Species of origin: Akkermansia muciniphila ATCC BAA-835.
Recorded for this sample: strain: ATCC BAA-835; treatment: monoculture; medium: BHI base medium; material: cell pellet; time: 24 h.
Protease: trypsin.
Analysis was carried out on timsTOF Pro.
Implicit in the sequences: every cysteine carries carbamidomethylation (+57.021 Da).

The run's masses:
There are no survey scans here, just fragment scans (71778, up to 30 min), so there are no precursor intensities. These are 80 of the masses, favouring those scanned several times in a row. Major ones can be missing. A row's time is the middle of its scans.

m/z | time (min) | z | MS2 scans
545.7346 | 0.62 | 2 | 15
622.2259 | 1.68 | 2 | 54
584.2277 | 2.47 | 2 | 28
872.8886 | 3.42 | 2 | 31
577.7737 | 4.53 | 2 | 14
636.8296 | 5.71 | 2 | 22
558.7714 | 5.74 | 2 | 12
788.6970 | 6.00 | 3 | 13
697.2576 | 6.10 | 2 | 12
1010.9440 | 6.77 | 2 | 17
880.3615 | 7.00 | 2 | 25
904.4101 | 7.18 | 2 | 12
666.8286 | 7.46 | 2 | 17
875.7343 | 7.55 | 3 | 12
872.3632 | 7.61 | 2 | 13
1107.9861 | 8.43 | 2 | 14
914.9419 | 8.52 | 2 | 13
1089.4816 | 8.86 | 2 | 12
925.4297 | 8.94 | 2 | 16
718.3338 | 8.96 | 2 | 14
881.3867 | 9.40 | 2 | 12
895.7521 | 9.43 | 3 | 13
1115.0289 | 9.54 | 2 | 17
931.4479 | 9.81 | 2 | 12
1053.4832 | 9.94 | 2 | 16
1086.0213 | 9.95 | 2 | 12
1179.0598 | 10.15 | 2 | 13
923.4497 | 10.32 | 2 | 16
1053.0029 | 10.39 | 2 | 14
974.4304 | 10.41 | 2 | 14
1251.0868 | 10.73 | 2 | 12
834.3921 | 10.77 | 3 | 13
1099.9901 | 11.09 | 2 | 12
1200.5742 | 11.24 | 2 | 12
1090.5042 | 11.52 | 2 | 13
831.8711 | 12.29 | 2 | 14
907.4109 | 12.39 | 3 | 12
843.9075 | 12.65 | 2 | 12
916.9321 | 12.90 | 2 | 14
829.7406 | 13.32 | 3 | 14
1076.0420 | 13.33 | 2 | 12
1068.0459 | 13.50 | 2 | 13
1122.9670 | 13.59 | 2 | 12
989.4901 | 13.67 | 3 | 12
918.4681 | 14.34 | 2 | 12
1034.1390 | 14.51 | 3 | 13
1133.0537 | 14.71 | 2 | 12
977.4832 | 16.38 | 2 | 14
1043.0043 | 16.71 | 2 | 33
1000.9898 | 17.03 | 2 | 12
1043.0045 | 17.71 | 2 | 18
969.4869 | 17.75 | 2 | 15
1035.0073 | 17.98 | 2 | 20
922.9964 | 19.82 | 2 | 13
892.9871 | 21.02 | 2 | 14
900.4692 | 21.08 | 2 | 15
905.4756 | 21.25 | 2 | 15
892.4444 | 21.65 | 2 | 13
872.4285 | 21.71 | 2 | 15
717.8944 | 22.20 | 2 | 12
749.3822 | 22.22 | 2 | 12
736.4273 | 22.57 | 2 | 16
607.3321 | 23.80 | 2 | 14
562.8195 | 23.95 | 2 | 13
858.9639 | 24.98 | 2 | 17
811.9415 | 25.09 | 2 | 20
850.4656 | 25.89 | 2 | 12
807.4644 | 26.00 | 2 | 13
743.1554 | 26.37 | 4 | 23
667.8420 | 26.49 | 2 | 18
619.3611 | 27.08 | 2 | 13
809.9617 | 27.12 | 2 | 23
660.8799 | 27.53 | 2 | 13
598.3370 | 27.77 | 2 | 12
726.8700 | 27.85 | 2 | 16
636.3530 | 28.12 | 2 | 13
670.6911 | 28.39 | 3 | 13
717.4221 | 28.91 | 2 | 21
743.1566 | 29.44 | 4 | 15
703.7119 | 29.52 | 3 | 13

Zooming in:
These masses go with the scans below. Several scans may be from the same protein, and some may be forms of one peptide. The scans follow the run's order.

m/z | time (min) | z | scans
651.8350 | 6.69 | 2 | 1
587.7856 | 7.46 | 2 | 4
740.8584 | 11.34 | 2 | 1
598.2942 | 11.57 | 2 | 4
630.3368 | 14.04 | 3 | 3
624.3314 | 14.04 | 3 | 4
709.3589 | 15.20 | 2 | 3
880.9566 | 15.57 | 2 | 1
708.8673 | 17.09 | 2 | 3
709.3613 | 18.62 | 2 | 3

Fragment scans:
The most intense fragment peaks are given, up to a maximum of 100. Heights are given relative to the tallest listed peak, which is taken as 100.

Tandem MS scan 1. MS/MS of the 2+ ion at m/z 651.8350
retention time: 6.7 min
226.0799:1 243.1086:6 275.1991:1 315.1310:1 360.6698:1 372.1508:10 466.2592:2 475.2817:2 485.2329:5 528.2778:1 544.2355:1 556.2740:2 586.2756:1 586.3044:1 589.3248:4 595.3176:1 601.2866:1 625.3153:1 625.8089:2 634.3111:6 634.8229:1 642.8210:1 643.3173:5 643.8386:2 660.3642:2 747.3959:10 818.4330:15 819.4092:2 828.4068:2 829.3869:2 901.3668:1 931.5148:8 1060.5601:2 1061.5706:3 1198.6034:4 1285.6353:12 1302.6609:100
Match: NQELASANEAKK
Confidence in the match: 99%
Could also be: none
Assigned peaks: b2-17 at 226.0799 | b2 at 243.1086 | internal-ANE at 315.1310 | b3 at 372.1508 | y9^2 at 466.2592 | y4 at 475.2817 | b4 at 485.2329 | a5 at 528.2778 | b5 at 556.2740 | y11-17^2 at 586.3044 | y5 at 589.3248 | precursor-18^2 at 642.8210 | y6 at 660.3642 | y7 at 747.3959 | y8 at 818.4330 | y9 at 931.5148 | y10 at 1060.5601 | precursor at 1302.6609

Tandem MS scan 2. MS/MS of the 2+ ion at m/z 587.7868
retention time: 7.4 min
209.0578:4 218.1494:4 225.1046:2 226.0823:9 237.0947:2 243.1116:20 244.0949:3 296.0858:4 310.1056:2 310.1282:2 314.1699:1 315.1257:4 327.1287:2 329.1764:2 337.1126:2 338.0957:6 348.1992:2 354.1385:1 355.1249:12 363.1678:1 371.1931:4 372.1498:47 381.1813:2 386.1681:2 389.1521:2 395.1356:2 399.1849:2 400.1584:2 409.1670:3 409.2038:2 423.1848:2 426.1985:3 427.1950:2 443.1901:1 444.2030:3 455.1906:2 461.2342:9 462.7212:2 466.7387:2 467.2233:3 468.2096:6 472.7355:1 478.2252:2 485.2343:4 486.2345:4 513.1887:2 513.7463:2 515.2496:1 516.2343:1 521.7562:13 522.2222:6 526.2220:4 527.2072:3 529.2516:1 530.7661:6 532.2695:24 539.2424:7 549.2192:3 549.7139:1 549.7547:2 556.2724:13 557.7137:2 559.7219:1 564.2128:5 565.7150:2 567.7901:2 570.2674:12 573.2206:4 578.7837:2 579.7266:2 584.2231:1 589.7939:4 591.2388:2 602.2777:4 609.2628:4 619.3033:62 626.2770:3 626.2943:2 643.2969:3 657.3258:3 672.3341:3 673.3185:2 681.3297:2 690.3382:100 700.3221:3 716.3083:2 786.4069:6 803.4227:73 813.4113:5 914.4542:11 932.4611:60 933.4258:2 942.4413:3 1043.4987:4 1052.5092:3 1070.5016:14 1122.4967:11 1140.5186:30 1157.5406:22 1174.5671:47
Relative to scan 1, this peptide measures about 128.10 Da lighter. The peaks in common include scan 1's b2, b3, b4 and b5. Shifted by that mass: that scan's y5 to 461.2342 (y4 here), y6 to 532.2695 (y5 here), y7 to 619.3033 (y6 here), y8 to 690.3382 (y7 here), y9 to 803.4227 (y8 here).
Match: NQELASANEAK
Confidence in the match: 99%
Could also be: none
Assigned peaks: y2 at 218.1494 | b2-17 at 226.0823 | b2 at 243.1116 | internal-ELA at 314.1699 | y3-18 at 329.1764 | b3-18 at 354.1385 | b3-17 at 355.1249 | internal-QEL at 371.1931 | b3 at 372.1498 | internal-ANEA at 386.1681 | y4-17 at 444.2030 | y4 at 461.2342 | y9^2 at 466.7387 | b4-18 at 467.2233 | b4-17 at 468.2096 | b4 at 485.2343 | y5-17 at 515.2496 | y10-18^2 at 521.7562 | y10^2 at 530.7661 | y5 at 532.2695 | b5-17 at 539.2424 | b5 at 556.2724 | precursor-18^2 at 578.7837 | y6-17 at 602.2777 | y6 at 619.3033 | b6-17 at 626.2770 | b6 at 643.2969 | y7-18 at 672.3341 | y7-17 at 673.3185 | y7 at 690.3382 | y8-17 at 786.4069 | y8 at 803.4227 | y9-18 at 914.4542 | y9 at 932.4611 | y10-17 at 1043.4987 | precursor at 1174.5671

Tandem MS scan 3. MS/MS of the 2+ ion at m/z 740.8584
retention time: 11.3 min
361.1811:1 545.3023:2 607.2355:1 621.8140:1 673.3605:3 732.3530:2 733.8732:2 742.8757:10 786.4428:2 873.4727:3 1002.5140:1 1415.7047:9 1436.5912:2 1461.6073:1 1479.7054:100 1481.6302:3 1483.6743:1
Match: SKDM[Oxidation]ESIQAIADR as its M+1 isotope
Confidence in the match: 90%
Could also be: none
Assigned peaks: y3 at 361.1811 | y5 at 545.3023 | b5 at 607.2355 | y6 at 673.3605 | y7 at 786.4428 | y8 at 873.4727 | y9 at 1002.5140 | precursor at 1479.7054

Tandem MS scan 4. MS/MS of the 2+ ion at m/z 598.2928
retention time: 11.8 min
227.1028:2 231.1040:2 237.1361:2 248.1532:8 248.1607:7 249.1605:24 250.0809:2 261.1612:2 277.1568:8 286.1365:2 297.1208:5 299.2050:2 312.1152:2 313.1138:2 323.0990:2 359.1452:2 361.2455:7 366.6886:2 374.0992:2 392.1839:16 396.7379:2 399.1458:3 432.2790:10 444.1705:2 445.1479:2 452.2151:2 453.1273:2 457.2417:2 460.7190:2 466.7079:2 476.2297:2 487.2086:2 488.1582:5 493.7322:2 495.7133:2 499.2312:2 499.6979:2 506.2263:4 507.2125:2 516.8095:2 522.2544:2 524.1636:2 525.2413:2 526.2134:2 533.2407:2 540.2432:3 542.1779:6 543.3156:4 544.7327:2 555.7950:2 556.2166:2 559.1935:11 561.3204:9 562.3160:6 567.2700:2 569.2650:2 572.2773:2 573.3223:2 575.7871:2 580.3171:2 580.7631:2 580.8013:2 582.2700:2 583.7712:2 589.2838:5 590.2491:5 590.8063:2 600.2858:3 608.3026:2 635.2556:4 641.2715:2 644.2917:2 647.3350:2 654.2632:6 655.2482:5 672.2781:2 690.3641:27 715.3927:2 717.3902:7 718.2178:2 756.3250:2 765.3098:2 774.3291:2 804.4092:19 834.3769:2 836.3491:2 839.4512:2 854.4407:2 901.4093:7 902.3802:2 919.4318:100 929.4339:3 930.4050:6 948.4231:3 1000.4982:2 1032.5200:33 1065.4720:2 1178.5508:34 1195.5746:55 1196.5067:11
Match: YLDNEEALTK
Confidence in the match: 99%
Could also be: none
Assigned peaks: y2 at 248.1607 | a2 at 249.1605 | b2 at 277.1568 | y3 at 361.2455 | b3 at 392.1839 | y4 at 432.2790 | internal-NEEA at 444.1705 | internal-DNEE at 488.1582 | b4 at 506.2263 | y5-18 at 543.3156 | y5 at 561.3204 | precursor-18^2 at 589.2838 | b5 at 635.2556 | y6 at 690.3641 | y7 at 804.4092 | y8-18 at 901.4093 | y8 at 919.4318 | b8-18 at 930.4050 | b8 at 948.4231 | y9 at 1032.5200

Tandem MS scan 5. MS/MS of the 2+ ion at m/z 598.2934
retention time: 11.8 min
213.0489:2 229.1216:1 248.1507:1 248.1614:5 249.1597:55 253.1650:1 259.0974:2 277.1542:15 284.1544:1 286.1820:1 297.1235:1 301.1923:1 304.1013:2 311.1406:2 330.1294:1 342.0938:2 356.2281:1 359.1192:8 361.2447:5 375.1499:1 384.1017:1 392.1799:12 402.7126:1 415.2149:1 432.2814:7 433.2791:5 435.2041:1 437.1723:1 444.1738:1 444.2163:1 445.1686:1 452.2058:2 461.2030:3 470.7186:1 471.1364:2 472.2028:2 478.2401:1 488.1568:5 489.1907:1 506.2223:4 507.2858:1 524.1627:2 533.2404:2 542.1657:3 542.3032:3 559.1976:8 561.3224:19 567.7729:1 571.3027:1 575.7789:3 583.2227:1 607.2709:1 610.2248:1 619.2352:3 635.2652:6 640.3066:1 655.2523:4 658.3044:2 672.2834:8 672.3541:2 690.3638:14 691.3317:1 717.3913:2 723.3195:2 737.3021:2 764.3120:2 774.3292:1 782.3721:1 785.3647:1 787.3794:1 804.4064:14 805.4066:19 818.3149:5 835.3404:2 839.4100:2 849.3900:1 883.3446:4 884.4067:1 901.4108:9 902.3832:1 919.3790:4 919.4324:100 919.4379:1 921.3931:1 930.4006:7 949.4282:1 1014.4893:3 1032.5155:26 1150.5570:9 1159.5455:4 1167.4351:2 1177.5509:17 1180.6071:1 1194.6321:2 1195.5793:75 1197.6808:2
The same precursor as scan 4 and at about the same time. Recurring here: scan 4's y2, y3, y4, y5, y6, y7, y8 and y9.
Match: YLDNEEALTK
Confidence in the match: 99%
Could also be: none
Assigned peaks: y2 at 248.1614 | a2 at 249.1597 | b2 at 277.1542 | internal-EEA at 330.1294 | internal-DNE at 359.1192 | y3 at 361.2447 | b3 at 392.1799 | y7^2 at 402.7126 | internal-EALT at 415.2149 | y4 at 432.2814 | internal-NEEA at 444.1738 | internal-LDNE at 472.2028 | b4-17 at 489.1907 | b4 at 506.2223 | y5 at 561.3224 | a5 at 607.2709 | b5 at 635.2652 | y6-18 at 672.3541 | y6 at 690.3638 | b6 at 764.3120 | y7-17 at 787.3794 | y7 at 804.4064 | b7-17 at 818.3149 | b7 at 835.3404 | y8-18 at 901.4108 | y8 at 919.4379 | y9 at 1032.5155 | precursor at 1195.5793

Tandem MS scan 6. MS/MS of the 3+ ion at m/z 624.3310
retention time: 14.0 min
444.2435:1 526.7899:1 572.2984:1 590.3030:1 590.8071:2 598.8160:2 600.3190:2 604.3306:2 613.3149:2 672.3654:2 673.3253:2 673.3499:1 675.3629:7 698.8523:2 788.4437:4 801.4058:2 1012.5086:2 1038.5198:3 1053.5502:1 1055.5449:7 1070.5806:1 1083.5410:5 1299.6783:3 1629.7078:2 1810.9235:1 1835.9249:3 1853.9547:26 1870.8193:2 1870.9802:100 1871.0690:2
Match: KSDLQTQQT[Dehydrated]ALAELQSK
Confidence in the match: 85%
Could also be: none
Assigned peaks: b4 at 444.2435 | y10-18^2 at 526.7899 | b5 at 572.2984 | b11-17^2 at 590.3030 | b11^2 at 598.8160 | y5 at 604.3306 | b6 at 673.3499 | y6 at 675.3629 | b13^2 at 698.8523 | y7 at 788.4437 | b7 at 801.4058 | b9 at 1012.5086 | y10-17 at 1053.5502 | a10 at 1055.5449 | y10 at 1070.5806 | b10 at 1083.5410 | y12 at 1299.6783 | precursor at 1870.9802

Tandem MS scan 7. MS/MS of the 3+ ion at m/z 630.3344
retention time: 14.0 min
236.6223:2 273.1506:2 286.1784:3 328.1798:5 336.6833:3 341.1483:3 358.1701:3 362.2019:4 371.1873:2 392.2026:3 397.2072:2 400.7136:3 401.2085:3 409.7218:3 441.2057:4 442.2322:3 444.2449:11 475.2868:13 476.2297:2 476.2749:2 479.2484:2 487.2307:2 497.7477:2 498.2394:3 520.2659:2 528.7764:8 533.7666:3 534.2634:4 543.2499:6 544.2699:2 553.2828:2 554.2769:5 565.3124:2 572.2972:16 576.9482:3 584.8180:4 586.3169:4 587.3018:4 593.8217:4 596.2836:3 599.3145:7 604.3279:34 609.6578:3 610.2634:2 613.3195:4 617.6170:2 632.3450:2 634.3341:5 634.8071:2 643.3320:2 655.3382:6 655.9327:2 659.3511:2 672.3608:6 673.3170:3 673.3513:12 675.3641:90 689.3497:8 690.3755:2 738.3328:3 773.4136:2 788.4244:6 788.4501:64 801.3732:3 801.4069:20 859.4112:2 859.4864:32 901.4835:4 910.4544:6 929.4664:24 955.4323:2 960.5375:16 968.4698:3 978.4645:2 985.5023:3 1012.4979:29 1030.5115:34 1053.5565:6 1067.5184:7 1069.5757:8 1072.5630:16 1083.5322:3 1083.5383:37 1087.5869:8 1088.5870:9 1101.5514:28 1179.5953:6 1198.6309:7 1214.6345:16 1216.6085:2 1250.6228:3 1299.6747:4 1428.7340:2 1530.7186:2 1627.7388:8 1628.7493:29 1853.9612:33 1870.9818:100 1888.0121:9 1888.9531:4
Compared with scan 6, the neutral mass is about 18.01 Da heavier. Recurring here: scan 6's b4, b5, b6, b7, y5, y6 and y7. Shifted by that mass: that scan's b9 to 1030.5115, b10 to 1101.5514, y10 to 1088.5870.
Match: KSDLQTQQTALAELQSK
Confidence in the match: 99%
Could also be: none
Assigned peaks: internal-QTQ at 358.1701 | y3 at 362.2019 | b7-18^2 at 392.2026 | b7^2 at 401.2085 | internal-AELQ at 442.2322 | b4 at 444.2449 | y4 at 475.2868 | b5 at 572.2972 | y5-18 at 586.3169 | y5-17 at 587.3018 | b11-17^2 at 599.3145 | y5 at 604.3279 | b12-18^2 at 634.3341 | b12^2 at 643.3320 | b6-18 at 655.3382 | y12^2 at 659.3511 | b6 at 673.3513 | y6 at 675.3641 | a7 at 773.4136 | y7 at 788.4501 | b7 at 801.4069 | y8 at 859.4864 | b8 at 929.4664 | y9 at 960.5375 | b9-18 at 1012.4979 | b9 at 1030.5115 | b10-18 at 1083.5383 | y10 at 1088.5870 | b10 at 1101.5514 | y11-18 at 1198.6309 | b11 at 1214.6345 | y12-18 at 1299.6747 | y13-17 at 1428.7340

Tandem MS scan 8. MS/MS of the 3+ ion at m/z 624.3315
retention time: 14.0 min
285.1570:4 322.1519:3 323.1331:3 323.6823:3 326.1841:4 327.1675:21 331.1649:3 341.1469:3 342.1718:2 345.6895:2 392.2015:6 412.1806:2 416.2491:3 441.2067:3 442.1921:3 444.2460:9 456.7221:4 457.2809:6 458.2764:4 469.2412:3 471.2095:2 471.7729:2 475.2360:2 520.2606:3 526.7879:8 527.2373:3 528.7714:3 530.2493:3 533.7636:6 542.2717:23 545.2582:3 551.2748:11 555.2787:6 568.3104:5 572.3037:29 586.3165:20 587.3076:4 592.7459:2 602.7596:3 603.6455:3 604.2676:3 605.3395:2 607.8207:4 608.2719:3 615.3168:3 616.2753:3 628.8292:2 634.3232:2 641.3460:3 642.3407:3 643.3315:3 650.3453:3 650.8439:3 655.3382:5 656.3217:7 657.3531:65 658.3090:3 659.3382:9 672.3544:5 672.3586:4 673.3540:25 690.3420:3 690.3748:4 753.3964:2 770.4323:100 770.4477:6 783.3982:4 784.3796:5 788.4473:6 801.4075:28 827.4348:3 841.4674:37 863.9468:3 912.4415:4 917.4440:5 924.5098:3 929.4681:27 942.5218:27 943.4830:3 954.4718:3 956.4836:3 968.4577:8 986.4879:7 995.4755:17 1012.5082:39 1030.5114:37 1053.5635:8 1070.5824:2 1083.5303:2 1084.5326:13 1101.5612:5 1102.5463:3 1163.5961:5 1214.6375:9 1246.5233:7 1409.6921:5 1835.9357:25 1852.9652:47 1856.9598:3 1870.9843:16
The same precursor as scan 6 and at about the same time. A modification may sit on another residue here, which would move the fragments between the two sites. Recurring here: scan 6's b4, b5, b6, b7 and y10.
Match: KSDLQTQQTALAELQS[Dehydrated]K
Confidence in the match: 90%
Could also be: none
Assigned peaks: y3-18 at 326.1841 | y3-17 at 327.1675 | b3 at 331.1649 | b7-18^2 at 392.2015 | a4 at 416.2491 | b4 at 444.2460 | b8-17^2 at 456.7221 | y4 at 457.2809 | y9^2 at 471.7729 | y10-18^2 at 526.7879 | b10-18^2 at 542.2717 | b10^2 at 551.2748 | b5-17 at 555.2787 | y5-18 at 568.3104 | b5 at 572.3037 | y5 at 586.3165 | b11^2 at 607.8207 | b12-18^2 at 634.3232 | y12-18^2 at 641.3460 | b12^2 at 643.3315 | y12^2 at 650.3453 | y12^2 13C at 650.8439 | b6-18 at 655.3382 | b6-17 at 656.3217 | y6 at 657.3531 | b6 at 673.3540 | y7 at 770.4477 | b7-18 at 783.3982 | b7-17 at 784.3796 | b7 at 801.4075 | y8 at 841.4674 | b8-17 at 912.4415 | y9-18 at 924.5098 | b8 at 929.4681 | y9 at 942.5218 | b9-18 at 1012.5082 | b9 at 1030.5114 | y10-17 at 1053.5635 | y10 at 1070.5824 | b10-18 at 1083.5303 | b10-17 at 1084.5326 | b10 at 1101.5612 | b11 at 1214.6375 | precursor at 1870.9843

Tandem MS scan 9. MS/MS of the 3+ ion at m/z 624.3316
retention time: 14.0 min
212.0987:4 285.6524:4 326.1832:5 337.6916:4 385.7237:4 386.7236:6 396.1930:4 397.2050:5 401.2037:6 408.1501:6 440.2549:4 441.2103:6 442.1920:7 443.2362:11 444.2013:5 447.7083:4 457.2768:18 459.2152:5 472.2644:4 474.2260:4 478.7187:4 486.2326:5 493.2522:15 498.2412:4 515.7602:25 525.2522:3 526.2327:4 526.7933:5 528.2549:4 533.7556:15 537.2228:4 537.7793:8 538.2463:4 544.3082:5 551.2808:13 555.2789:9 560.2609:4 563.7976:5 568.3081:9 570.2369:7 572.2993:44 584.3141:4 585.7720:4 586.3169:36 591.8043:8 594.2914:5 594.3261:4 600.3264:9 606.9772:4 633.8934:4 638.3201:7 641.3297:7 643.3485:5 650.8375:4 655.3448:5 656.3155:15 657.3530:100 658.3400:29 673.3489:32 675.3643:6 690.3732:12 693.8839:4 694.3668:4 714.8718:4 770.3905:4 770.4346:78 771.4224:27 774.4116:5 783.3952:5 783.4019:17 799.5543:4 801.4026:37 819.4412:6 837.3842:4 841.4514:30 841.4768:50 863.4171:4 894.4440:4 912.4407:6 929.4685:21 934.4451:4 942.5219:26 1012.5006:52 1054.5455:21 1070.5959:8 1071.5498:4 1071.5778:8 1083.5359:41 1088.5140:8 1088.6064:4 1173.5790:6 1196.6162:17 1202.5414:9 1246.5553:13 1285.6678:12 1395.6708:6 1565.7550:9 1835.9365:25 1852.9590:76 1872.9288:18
The same precursor as scan 8 and at about the same time. The peaks in common include that scan's b10^2, y4, y5, y6, y7, y8, y9 and y10.
Match: KSDLQTQQTALAELQS[Dehydrated]K
Confidence in the match: 80%
Could also be: KSDQLTQQTALAELQS[Dehydrated]K (prob. 5%)
Assigned peaks (best match): y3-18 at 326.1832 | y7^2 at 385.7237 | b7^2 at 401.2037 | y4-17 at 440.2549 | y4 at 457.2768 | internal-TQQT at 459.2152 | internal-QTQQ at 486.2326 | b9^2 at 515.7602 | y10-18^2 at 526.7933 | a5 at 544.3082 | b10^2 at 551.2808 | b5-17 at 555.2789 | y5-18 at 568.3081 | b5 at 572.2993 | y5 at 586.3169 | b12^2 at 643.3485 | b6-18 at 655.3448 | b6-17 at 656.3155 | y6 at 657.3530 | b6 at 673.3489 | y7 at 770.4346 | b7-18 at 783.4019 | b7 at 801.4026 | b15-18^2 at 819.4412 | y8 at 841.4768 | b8-17 at 912.4407 | b8 at 929.4685 | y9 at 942.5219 | b9-18 at 1012.5006 | y10 at 1070.5959 | b10-18 at 1083.5359 | b11-18 at 1196.6162 | b12 at 1285.6678

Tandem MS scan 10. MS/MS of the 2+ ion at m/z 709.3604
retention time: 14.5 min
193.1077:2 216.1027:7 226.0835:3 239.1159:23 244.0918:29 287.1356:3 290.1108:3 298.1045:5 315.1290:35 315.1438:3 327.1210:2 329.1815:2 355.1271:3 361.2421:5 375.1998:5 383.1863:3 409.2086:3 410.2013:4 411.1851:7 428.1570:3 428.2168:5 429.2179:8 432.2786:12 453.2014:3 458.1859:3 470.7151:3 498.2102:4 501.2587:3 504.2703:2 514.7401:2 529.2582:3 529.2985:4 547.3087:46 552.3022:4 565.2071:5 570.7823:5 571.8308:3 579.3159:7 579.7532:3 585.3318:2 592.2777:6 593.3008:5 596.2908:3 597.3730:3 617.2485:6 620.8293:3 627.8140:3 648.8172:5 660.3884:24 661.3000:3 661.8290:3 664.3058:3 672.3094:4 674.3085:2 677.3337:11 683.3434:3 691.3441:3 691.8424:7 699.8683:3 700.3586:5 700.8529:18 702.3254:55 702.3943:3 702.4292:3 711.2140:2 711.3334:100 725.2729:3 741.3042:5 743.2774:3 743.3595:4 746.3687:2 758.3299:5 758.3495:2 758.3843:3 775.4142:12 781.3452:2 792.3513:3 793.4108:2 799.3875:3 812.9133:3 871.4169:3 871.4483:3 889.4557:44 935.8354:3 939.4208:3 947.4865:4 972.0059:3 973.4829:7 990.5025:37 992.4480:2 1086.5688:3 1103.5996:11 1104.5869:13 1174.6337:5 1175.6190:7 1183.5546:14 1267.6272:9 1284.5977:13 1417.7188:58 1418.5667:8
Match: NEALTNDIN[Deamidated]ALTK
Confidence in the match: 99%
Could also be: none
Assigned peaks: b2-18 at 226.0835 | b2 at 244.0918 | a3 at 287.1356 | b3-17 at 298.1045 | b3 at 315.1290 | internal-LTN at 329.1815 | y3 at 361.2421 | b4-18 at 410.2013 | b4-17 at 411.1851 | b4 at 428.2168 | y4 at 432.2786 | internal-NDIN[Deamidated] at 458.1859 | b5 at 529.2582 | y5-18 at 529.2985 | y5 at 547.3087 | y10^2 at 552.3022 | y11-17^2 at 579.3159 | y6 at 660.3884 | precursor-18^2 at 700.3586 | precursor-17^2 at 700.8529 | b7-17 at 741.3042 | b7 at 758.3299 | y7-17 at 758.3843 | y7 at 775.4142 | b8 at 871.4169 | y8-18 at 871.4483 | y8 at 889.4557 | y9-17 at 973.4829 | y9 at 990.5025 | y10-17 at 1086.5688 | y10 at 1103.5996 | y11 at 1174.6337 | precursor at 1417.7188

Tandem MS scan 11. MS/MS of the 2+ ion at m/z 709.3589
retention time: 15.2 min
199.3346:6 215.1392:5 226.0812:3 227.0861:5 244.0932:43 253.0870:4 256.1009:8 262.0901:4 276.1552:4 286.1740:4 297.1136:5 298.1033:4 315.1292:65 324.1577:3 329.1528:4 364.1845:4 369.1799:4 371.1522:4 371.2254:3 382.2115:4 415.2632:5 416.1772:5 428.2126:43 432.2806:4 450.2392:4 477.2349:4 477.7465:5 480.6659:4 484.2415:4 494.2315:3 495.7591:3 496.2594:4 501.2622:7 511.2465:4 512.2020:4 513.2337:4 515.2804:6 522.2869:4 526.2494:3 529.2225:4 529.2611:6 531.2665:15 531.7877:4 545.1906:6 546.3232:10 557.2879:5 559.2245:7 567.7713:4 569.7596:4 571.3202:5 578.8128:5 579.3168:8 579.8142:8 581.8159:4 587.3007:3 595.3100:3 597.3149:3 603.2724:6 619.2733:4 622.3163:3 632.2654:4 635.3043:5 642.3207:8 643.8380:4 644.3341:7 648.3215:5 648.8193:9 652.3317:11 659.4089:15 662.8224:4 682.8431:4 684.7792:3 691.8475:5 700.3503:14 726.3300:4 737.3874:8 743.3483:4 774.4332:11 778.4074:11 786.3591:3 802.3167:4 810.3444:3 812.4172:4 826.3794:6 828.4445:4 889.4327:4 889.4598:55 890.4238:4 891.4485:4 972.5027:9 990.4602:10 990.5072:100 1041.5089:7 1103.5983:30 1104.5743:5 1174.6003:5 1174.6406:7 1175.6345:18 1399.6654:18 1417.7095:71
The same precursor as scan 10. A modification may sit on another residue here, which would move the fragments between the two sites. Recurring here: scan 10's b2, b3, b4, b5, y4, y8, y9 and y10.
Match: NEALTN[Deamidated]DINALTK
Confidence in the match: 99%
Could also be: none
Assigned peaks: internal-LT at 215.1392 | b2-18 at 226.0812 | b2 at 244.0932 | internal-ALT at 286.1740 | b3-17 at 298.1033 | b3 at 315.1292 | b4 at 428.2126 | y4 at 432.2806 | y9^2 at 495.7591 | y9^2 13C at 496.2594 | a5 at 501.2622 | b5-18 at 511.2465 | b5 at 529.2611 | y5 at 546.3232 | y11-18^2 at 578.8128 | y6 at 659.4089 | precursor-18^2 at 700.3503 | y7 at 774.4332 | y8 at 889.4598 | y9-18 at 972.5027 | y9 at 990.5072 | y10 at 1103.5983 | precursor at 1417.7095

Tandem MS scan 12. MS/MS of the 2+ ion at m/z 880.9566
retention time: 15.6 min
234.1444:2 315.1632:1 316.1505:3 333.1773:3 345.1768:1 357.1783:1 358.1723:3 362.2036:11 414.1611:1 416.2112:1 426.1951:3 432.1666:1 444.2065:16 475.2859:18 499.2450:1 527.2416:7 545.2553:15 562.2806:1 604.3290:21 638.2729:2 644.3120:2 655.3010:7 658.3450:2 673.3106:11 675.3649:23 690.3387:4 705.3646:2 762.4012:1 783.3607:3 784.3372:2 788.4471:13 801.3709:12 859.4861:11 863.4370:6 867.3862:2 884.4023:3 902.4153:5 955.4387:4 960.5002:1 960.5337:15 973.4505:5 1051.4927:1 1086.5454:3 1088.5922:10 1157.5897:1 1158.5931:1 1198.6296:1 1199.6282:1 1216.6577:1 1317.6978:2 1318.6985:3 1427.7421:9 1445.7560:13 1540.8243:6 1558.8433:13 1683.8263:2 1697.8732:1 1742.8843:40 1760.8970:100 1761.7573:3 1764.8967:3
Relative to scan 7, this peptide measures about 128.08 Da lighter. Shared peaks include scan 7's y3, y4, y5, y6, y7, y8, y9 and y10. Shifted by that mass: that scan's b5 to 444.2065 (b4 here), b6 to 545.2553 (b5 here), b7 to 673.3106 (b6 here), b8 to 801.3709 (b7 here), b9 to 902.4153 (b8 here).
Match: SDLQTQQTALAELQSK
Confidence in the match: 99%
Could also be: none
Assigned peaks: y2 at 234.1444 | b3 at 316.1505 | y3-17 at 345.1768 | internal-DLQ at 357.1783 | internal-QTQ at 358.1723 | y3 at 362.2036 | a4 at 416.2112 | b4-18 at 426.1951 | b4 at 444.2065 | y4 at 475.2859 | b5-18 at 527.2416 | b5 at 545.2553 | y5 at 604.3290 | b6-18 at 655.3010 | y6-17 at 658.3450 | b6 at 673.3106 | y6 at 675.3649 | b7-18 at 783.3607 | b7-17 at 784.3372 | y7 at 788.4471 | b7 at 801.3709 | y8 at 859.4861 | b8-18 at 884.4023 | b8 at 902.4153 | b9-18 at 955.4387 | y9 at 960.5337 | b9 at 973.4505 | b10 at 1086.5454 | y10 at 1088.5922 | b11 at 1157.5897 | b11 13C at 1158.5931 | y11-18 at 1198.6296 | y11-17 at 1199.6282 | y11 at 1216.6577 | y12 at 1317.6978 | y12 13C at 1318.6985 | y13-18 at 1427.7421 | y13 at 1445.7560 | y14-18 at 1540.8243 | y14 at 1558.8433 | precursor at 1760.8970

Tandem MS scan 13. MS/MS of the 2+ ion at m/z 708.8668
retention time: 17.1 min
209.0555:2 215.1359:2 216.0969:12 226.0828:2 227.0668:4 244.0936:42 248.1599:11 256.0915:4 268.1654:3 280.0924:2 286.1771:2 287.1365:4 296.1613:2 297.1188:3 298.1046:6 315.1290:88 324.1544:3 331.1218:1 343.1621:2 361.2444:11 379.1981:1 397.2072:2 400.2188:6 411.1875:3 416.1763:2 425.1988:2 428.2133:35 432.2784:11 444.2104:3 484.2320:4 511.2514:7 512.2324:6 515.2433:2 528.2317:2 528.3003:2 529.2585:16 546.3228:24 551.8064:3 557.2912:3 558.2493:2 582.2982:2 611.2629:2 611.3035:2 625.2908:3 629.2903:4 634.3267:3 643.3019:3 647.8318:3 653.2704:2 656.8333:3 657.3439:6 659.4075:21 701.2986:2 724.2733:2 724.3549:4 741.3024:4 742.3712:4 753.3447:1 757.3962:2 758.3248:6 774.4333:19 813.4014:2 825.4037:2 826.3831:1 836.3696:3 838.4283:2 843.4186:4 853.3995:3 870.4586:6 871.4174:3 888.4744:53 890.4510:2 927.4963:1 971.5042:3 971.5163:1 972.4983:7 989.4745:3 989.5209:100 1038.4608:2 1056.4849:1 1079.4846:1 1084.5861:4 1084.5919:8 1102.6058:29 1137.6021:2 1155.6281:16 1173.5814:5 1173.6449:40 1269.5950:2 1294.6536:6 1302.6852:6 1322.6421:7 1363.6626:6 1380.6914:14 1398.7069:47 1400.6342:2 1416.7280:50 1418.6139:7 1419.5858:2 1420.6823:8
Relative to scan 11, this peptide measures about 0.98 Da lighter. Shared peaks include that scan's b2, b3, b4, b5, y4, y5, y6 and y7. Shifted by that mass: that scan's y8 to 888.4744, y9 to 989.5209, y10 to 1102.6058.
Match: NEALTNDINALTK
Confidence in the match: 99%
Could also be: none
Assigned peaks: a2 at 216.0969 | b2-18 at 226.0828 | b2-17 at 227.0668 | b2 at 244.0936 | y2 at 248.1599 | internal-ALT-18 at 268.1654 | internal-ALT at 286.1771 | a3 at 287.1365 | b3-18 at 297.1188 | b3-17 at 298.1046 | b3 at 315.1290 | internal-TND at 331.1218 | internal-NDI at 343.1621 | y3 at 361.2444 | a4 at 400.2188 | b4-17 at 411.1875 | b4 at 428.2133 | y4 at 432.2784 | internal-LTND at 444.2104 | b5-18 at 511.2514 | b5-17 at 512.2324 | b5 at 529.2585 | y5 at 546.3228 | y10^2 at 551.8064 | b6-18 at 625.2908 | b6 at 643.3019 | y6 at 659.4075 | b7-17 at 741.3024 | b7 at 758.3248 | y7 at 774.4333 | a8 at 843.4186 | b8-18 at 853.3995 | y8-18 at 870.4586 | b8 at 871.4174 | y8 at 888.4744 | y9-18 at 971.5163 | y9-17 at 972.4983 | y9 at 989.5209 | b10 at 1056.4849 | y10-18 at 1084.5919 | y10 at 1102.6058 | y11-18 at 1155.6281 | y11 at 1173.6449 | y12 at 1302.6852 | precursor at 1416.7280

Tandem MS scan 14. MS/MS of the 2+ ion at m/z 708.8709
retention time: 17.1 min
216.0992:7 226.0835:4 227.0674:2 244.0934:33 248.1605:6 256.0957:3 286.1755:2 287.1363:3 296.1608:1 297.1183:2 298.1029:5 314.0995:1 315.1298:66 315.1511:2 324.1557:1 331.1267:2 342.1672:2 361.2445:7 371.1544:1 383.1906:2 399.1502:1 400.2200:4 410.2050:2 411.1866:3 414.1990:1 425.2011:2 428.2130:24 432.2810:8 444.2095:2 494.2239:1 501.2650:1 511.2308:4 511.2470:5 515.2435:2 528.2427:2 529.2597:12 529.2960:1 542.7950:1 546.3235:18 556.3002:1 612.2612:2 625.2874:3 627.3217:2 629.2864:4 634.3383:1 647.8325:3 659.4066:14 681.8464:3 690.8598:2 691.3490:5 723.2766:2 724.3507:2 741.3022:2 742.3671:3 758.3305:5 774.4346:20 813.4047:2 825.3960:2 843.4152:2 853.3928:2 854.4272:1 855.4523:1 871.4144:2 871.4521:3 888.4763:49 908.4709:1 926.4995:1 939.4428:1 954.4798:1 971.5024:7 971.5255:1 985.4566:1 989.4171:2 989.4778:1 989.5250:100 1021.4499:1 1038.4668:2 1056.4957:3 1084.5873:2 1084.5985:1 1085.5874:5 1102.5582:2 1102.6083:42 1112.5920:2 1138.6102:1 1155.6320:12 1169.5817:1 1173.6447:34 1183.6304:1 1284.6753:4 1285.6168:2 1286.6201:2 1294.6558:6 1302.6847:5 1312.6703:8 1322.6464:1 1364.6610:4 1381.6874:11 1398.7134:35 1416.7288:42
Same precursor as scan 13 and at about the same time. Recurring here: that scan's y5, y6, y7, y8, y9, y10, y11 and y12.
Match: NEALTNDINALTK
Confidence in the match: 99%
Could also be: none
Assigned peaks: a2 at 216.0992 | b2-18 at 226.0835 | b2-17 at 227.0674 | b2 at 244.0934 | y2 at 248.1605 | internal-ALT at 286.1755 | a3 at 287.1363 | b3-18 at 297.1183 | b3-17 at 298.1029 | b3 at 315.1298 | internal-TND at 331.1267 | y3 at 361.2445 | a4 at 400.2200 | b4-18 at 410.2050 | b4-17 at 411.1866 | internal-DINA at 414.1990 | b4 at 428.2130 | y4 at 432.2810 | internal-LTND at 444.2095 | a5 at 501.2650 | b5-18 at 511.2470 | b5 at 529.2597 | y5-17 at 529.2960 | y5 at 546.3235 | b6-18 at 625.2874 | y6 at 659.4066 | b7-17 at 741.3022 | b7 at 758.3305 | y7 at 774.4346 | a8 at 843.4152 | b8 at 871.4144 | y8-17 at 871.4521 | y8 at 888.4763 | b9 at 985.4566 | y9 at 989.5250 | b10 at 1056.4957 | y10-18 at 1084.5985 | y10-17 at 1085.5874 | y10 at 1102.6083 | y11-18 at 1155.6320 | b11 at 1169.5817 | y11 at 1173.6447 | y12-18 at 1284.6753 | y12 at 1302.6847 | precursor at 1416.7288

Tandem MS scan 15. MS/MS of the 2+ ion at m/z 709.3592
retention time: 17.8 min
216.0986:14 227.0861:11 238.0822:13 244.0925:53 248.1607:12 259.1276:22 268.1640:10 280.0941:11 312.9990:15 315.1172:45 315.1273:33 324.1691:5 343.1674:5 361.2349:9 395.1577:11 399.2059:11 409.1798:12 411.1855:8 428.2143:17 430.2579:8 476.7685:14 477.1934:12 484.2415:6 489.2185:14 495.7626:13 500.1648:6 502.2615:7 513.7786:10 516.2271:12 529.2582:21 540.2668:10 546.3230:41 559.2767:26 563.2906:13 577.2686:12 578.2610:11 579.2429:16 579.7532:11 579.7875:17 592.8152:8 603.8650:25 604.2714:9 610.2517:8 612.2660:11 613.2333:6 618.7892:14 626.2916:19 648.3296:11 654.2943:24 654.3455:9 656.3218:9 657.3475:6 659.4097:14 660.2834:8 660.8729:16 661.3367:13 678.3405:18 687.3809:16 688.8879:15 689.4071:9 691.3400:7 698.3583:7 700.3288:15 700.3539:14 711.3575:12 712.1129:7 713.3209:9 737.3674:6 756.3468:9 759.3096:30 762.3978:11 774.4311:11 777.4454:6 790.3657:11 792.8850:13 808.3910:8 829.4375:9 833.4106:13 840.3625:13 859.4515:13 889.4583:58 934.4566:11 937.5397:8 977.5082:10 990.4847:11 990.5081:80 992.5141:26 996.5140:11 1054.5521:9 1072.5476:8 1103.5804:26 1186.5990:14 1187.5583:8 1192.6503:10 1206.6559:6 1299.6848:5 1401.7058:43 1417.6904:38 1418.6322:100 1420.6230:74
Same precursor as scan 11, but 3 min later. The peaks in common include that scan's b5, y5, y6, y7, y8, y9, y9^2 and y10.
Match: NEALTN[Deamidated]DINALTK
Confidence in the match: 99%
Could also be: none
Assigned peaks: a2 at 216.0986 | b2 at 244.0925 | y2 at 248.1607 | b3 at 315.1273 | b4-17 at 411.1855 | b4 at 428.2143 | y9^2 at 495.7626 | b5 at 529.2582 | y5 at 546.3230 | y6 at 659.4097 | precursor-18^2 at 700.3539 | b7 at 759.3096 | y7 at 774.4311 | y8 at 889.4583 | y9 at 990.5081 | y10 at 1103.5804

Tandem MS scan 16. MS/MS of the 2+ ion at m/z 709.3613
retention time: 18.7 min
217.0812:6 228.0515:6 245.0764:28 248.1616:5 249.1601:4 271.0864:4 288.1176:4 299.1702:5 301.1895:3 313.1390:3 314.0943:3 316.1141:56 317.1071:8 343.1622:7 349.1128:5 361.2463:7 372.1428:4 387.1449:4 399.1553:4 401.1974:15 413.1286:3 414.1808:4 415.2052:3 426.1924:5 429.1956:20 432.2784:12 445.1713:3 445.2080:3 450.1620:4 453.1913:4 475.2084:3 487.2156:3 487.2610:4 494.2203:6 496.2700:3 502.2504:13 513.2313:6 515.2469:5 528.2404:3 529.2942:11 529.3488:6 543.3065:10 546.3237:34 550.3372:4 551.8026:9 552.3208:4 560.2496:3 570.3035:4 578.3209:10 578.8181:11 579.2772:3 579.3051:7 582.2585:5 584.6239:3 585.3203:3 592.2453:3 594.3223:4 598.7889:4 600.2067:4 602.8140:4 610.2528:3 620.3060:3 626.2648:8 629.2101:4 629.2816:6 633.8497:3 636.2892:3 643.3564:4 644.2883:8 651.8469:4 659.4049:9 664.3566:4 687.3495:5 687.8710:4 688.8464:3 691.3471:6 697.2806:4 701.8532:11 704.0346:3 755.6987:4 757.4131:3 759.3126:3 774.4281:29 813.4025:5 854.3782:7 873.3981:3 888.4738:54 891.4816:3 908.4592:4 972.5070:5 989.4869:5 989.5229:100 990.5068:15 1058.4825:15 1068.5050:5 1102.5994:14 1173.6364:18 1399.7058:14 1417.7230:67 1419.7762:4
Same precursor as scan 15. A modification may sit on another residue here, which would move the fragments between the two sites. Recurring here: that scan's b7, y2, y5, y6 and y7.
Match: N[Deamidated]EALTNDINALTK
Confidence in the match: 98%
Could also be: none
Assigned peaks: a2 at 217.0812 | b2-17 at 228.0515 | b2 at 245.0764 | y2 at 248.1616 | a3 at 288.1176 | internal-INA at 299.1702 | b3 at 316.1141 | internal-NDI at 343.1622 | y3 at 361.2463 | b4 at 429.1956 | y4 at 432.2784 | y5-17 at 529.2942 | y5 at 546.3237 | y10^2 at 551.8026 | y11-18^2 at 578.3209 | y11-17^2 at 578.8181 | b6 at 644.2883 | y12^2 at 651.8469 | y6 at 659.4049 | y7-17 at 757.4131 | b7 at 759.3126 | y7 at 774.4281 | b8-18 at 854.3782 | y8 at 888.4738 | y9-17 at 972.5070 | y9 at 989.5229 | y10 at 1102.5994 | y11 at 1173.6364

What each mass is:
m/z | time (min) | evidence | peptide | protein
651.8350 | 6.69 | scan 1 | NQELASANEAKK | Uncharacterized protein (B2URG9)
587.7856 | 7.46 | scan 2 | NQELASANEAK | Uncharacterized protein (B2URG9)
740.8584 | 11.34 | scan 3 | SKDM[Oxidation]ESIQAIADR as its M+1 isotope | Uncharacterized protein (B2URG9)
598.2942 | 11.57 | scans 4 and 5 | YLDNEEALTK | Uncharacterized protein (B2URG9)
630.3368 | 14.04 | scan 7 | KSDLQTQQTALAELQSK | Uncharacterized protein (B2URG9)
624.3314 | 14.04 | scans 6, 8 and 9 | KSDLQTQQTALAELQS[Dehydrated]K | Uncharacterized protein (B2URG9)
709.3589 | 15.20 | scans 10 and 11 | NEALTNDIN[Deamidated]ALTK | Uncharacterized protein (B2URG9)
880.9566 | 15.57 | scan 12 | SDLQTQQTALAELQSK | Uncharacterized protein (B2URG9)
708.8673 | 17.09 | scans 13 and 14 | NEALTNDINALTK | Uncharacterized protein (B2URG9)
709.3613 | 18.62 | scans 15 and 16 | NEALTN[Deamidated]DINALTK | Uncharacterized protein (B2URG9)

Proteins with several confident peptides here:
- Scans 1, 2, 3, 4, 5, 6, 7, 8, 10, 11, 12, 13, 14, 15 and 16: 7 peptides of Uncharacterized protein (Amuc_1229, B2URG9). These scans cover residues 21-30, 63-75 and 84-124 of its 258 residues. Scan 9 may belong here too.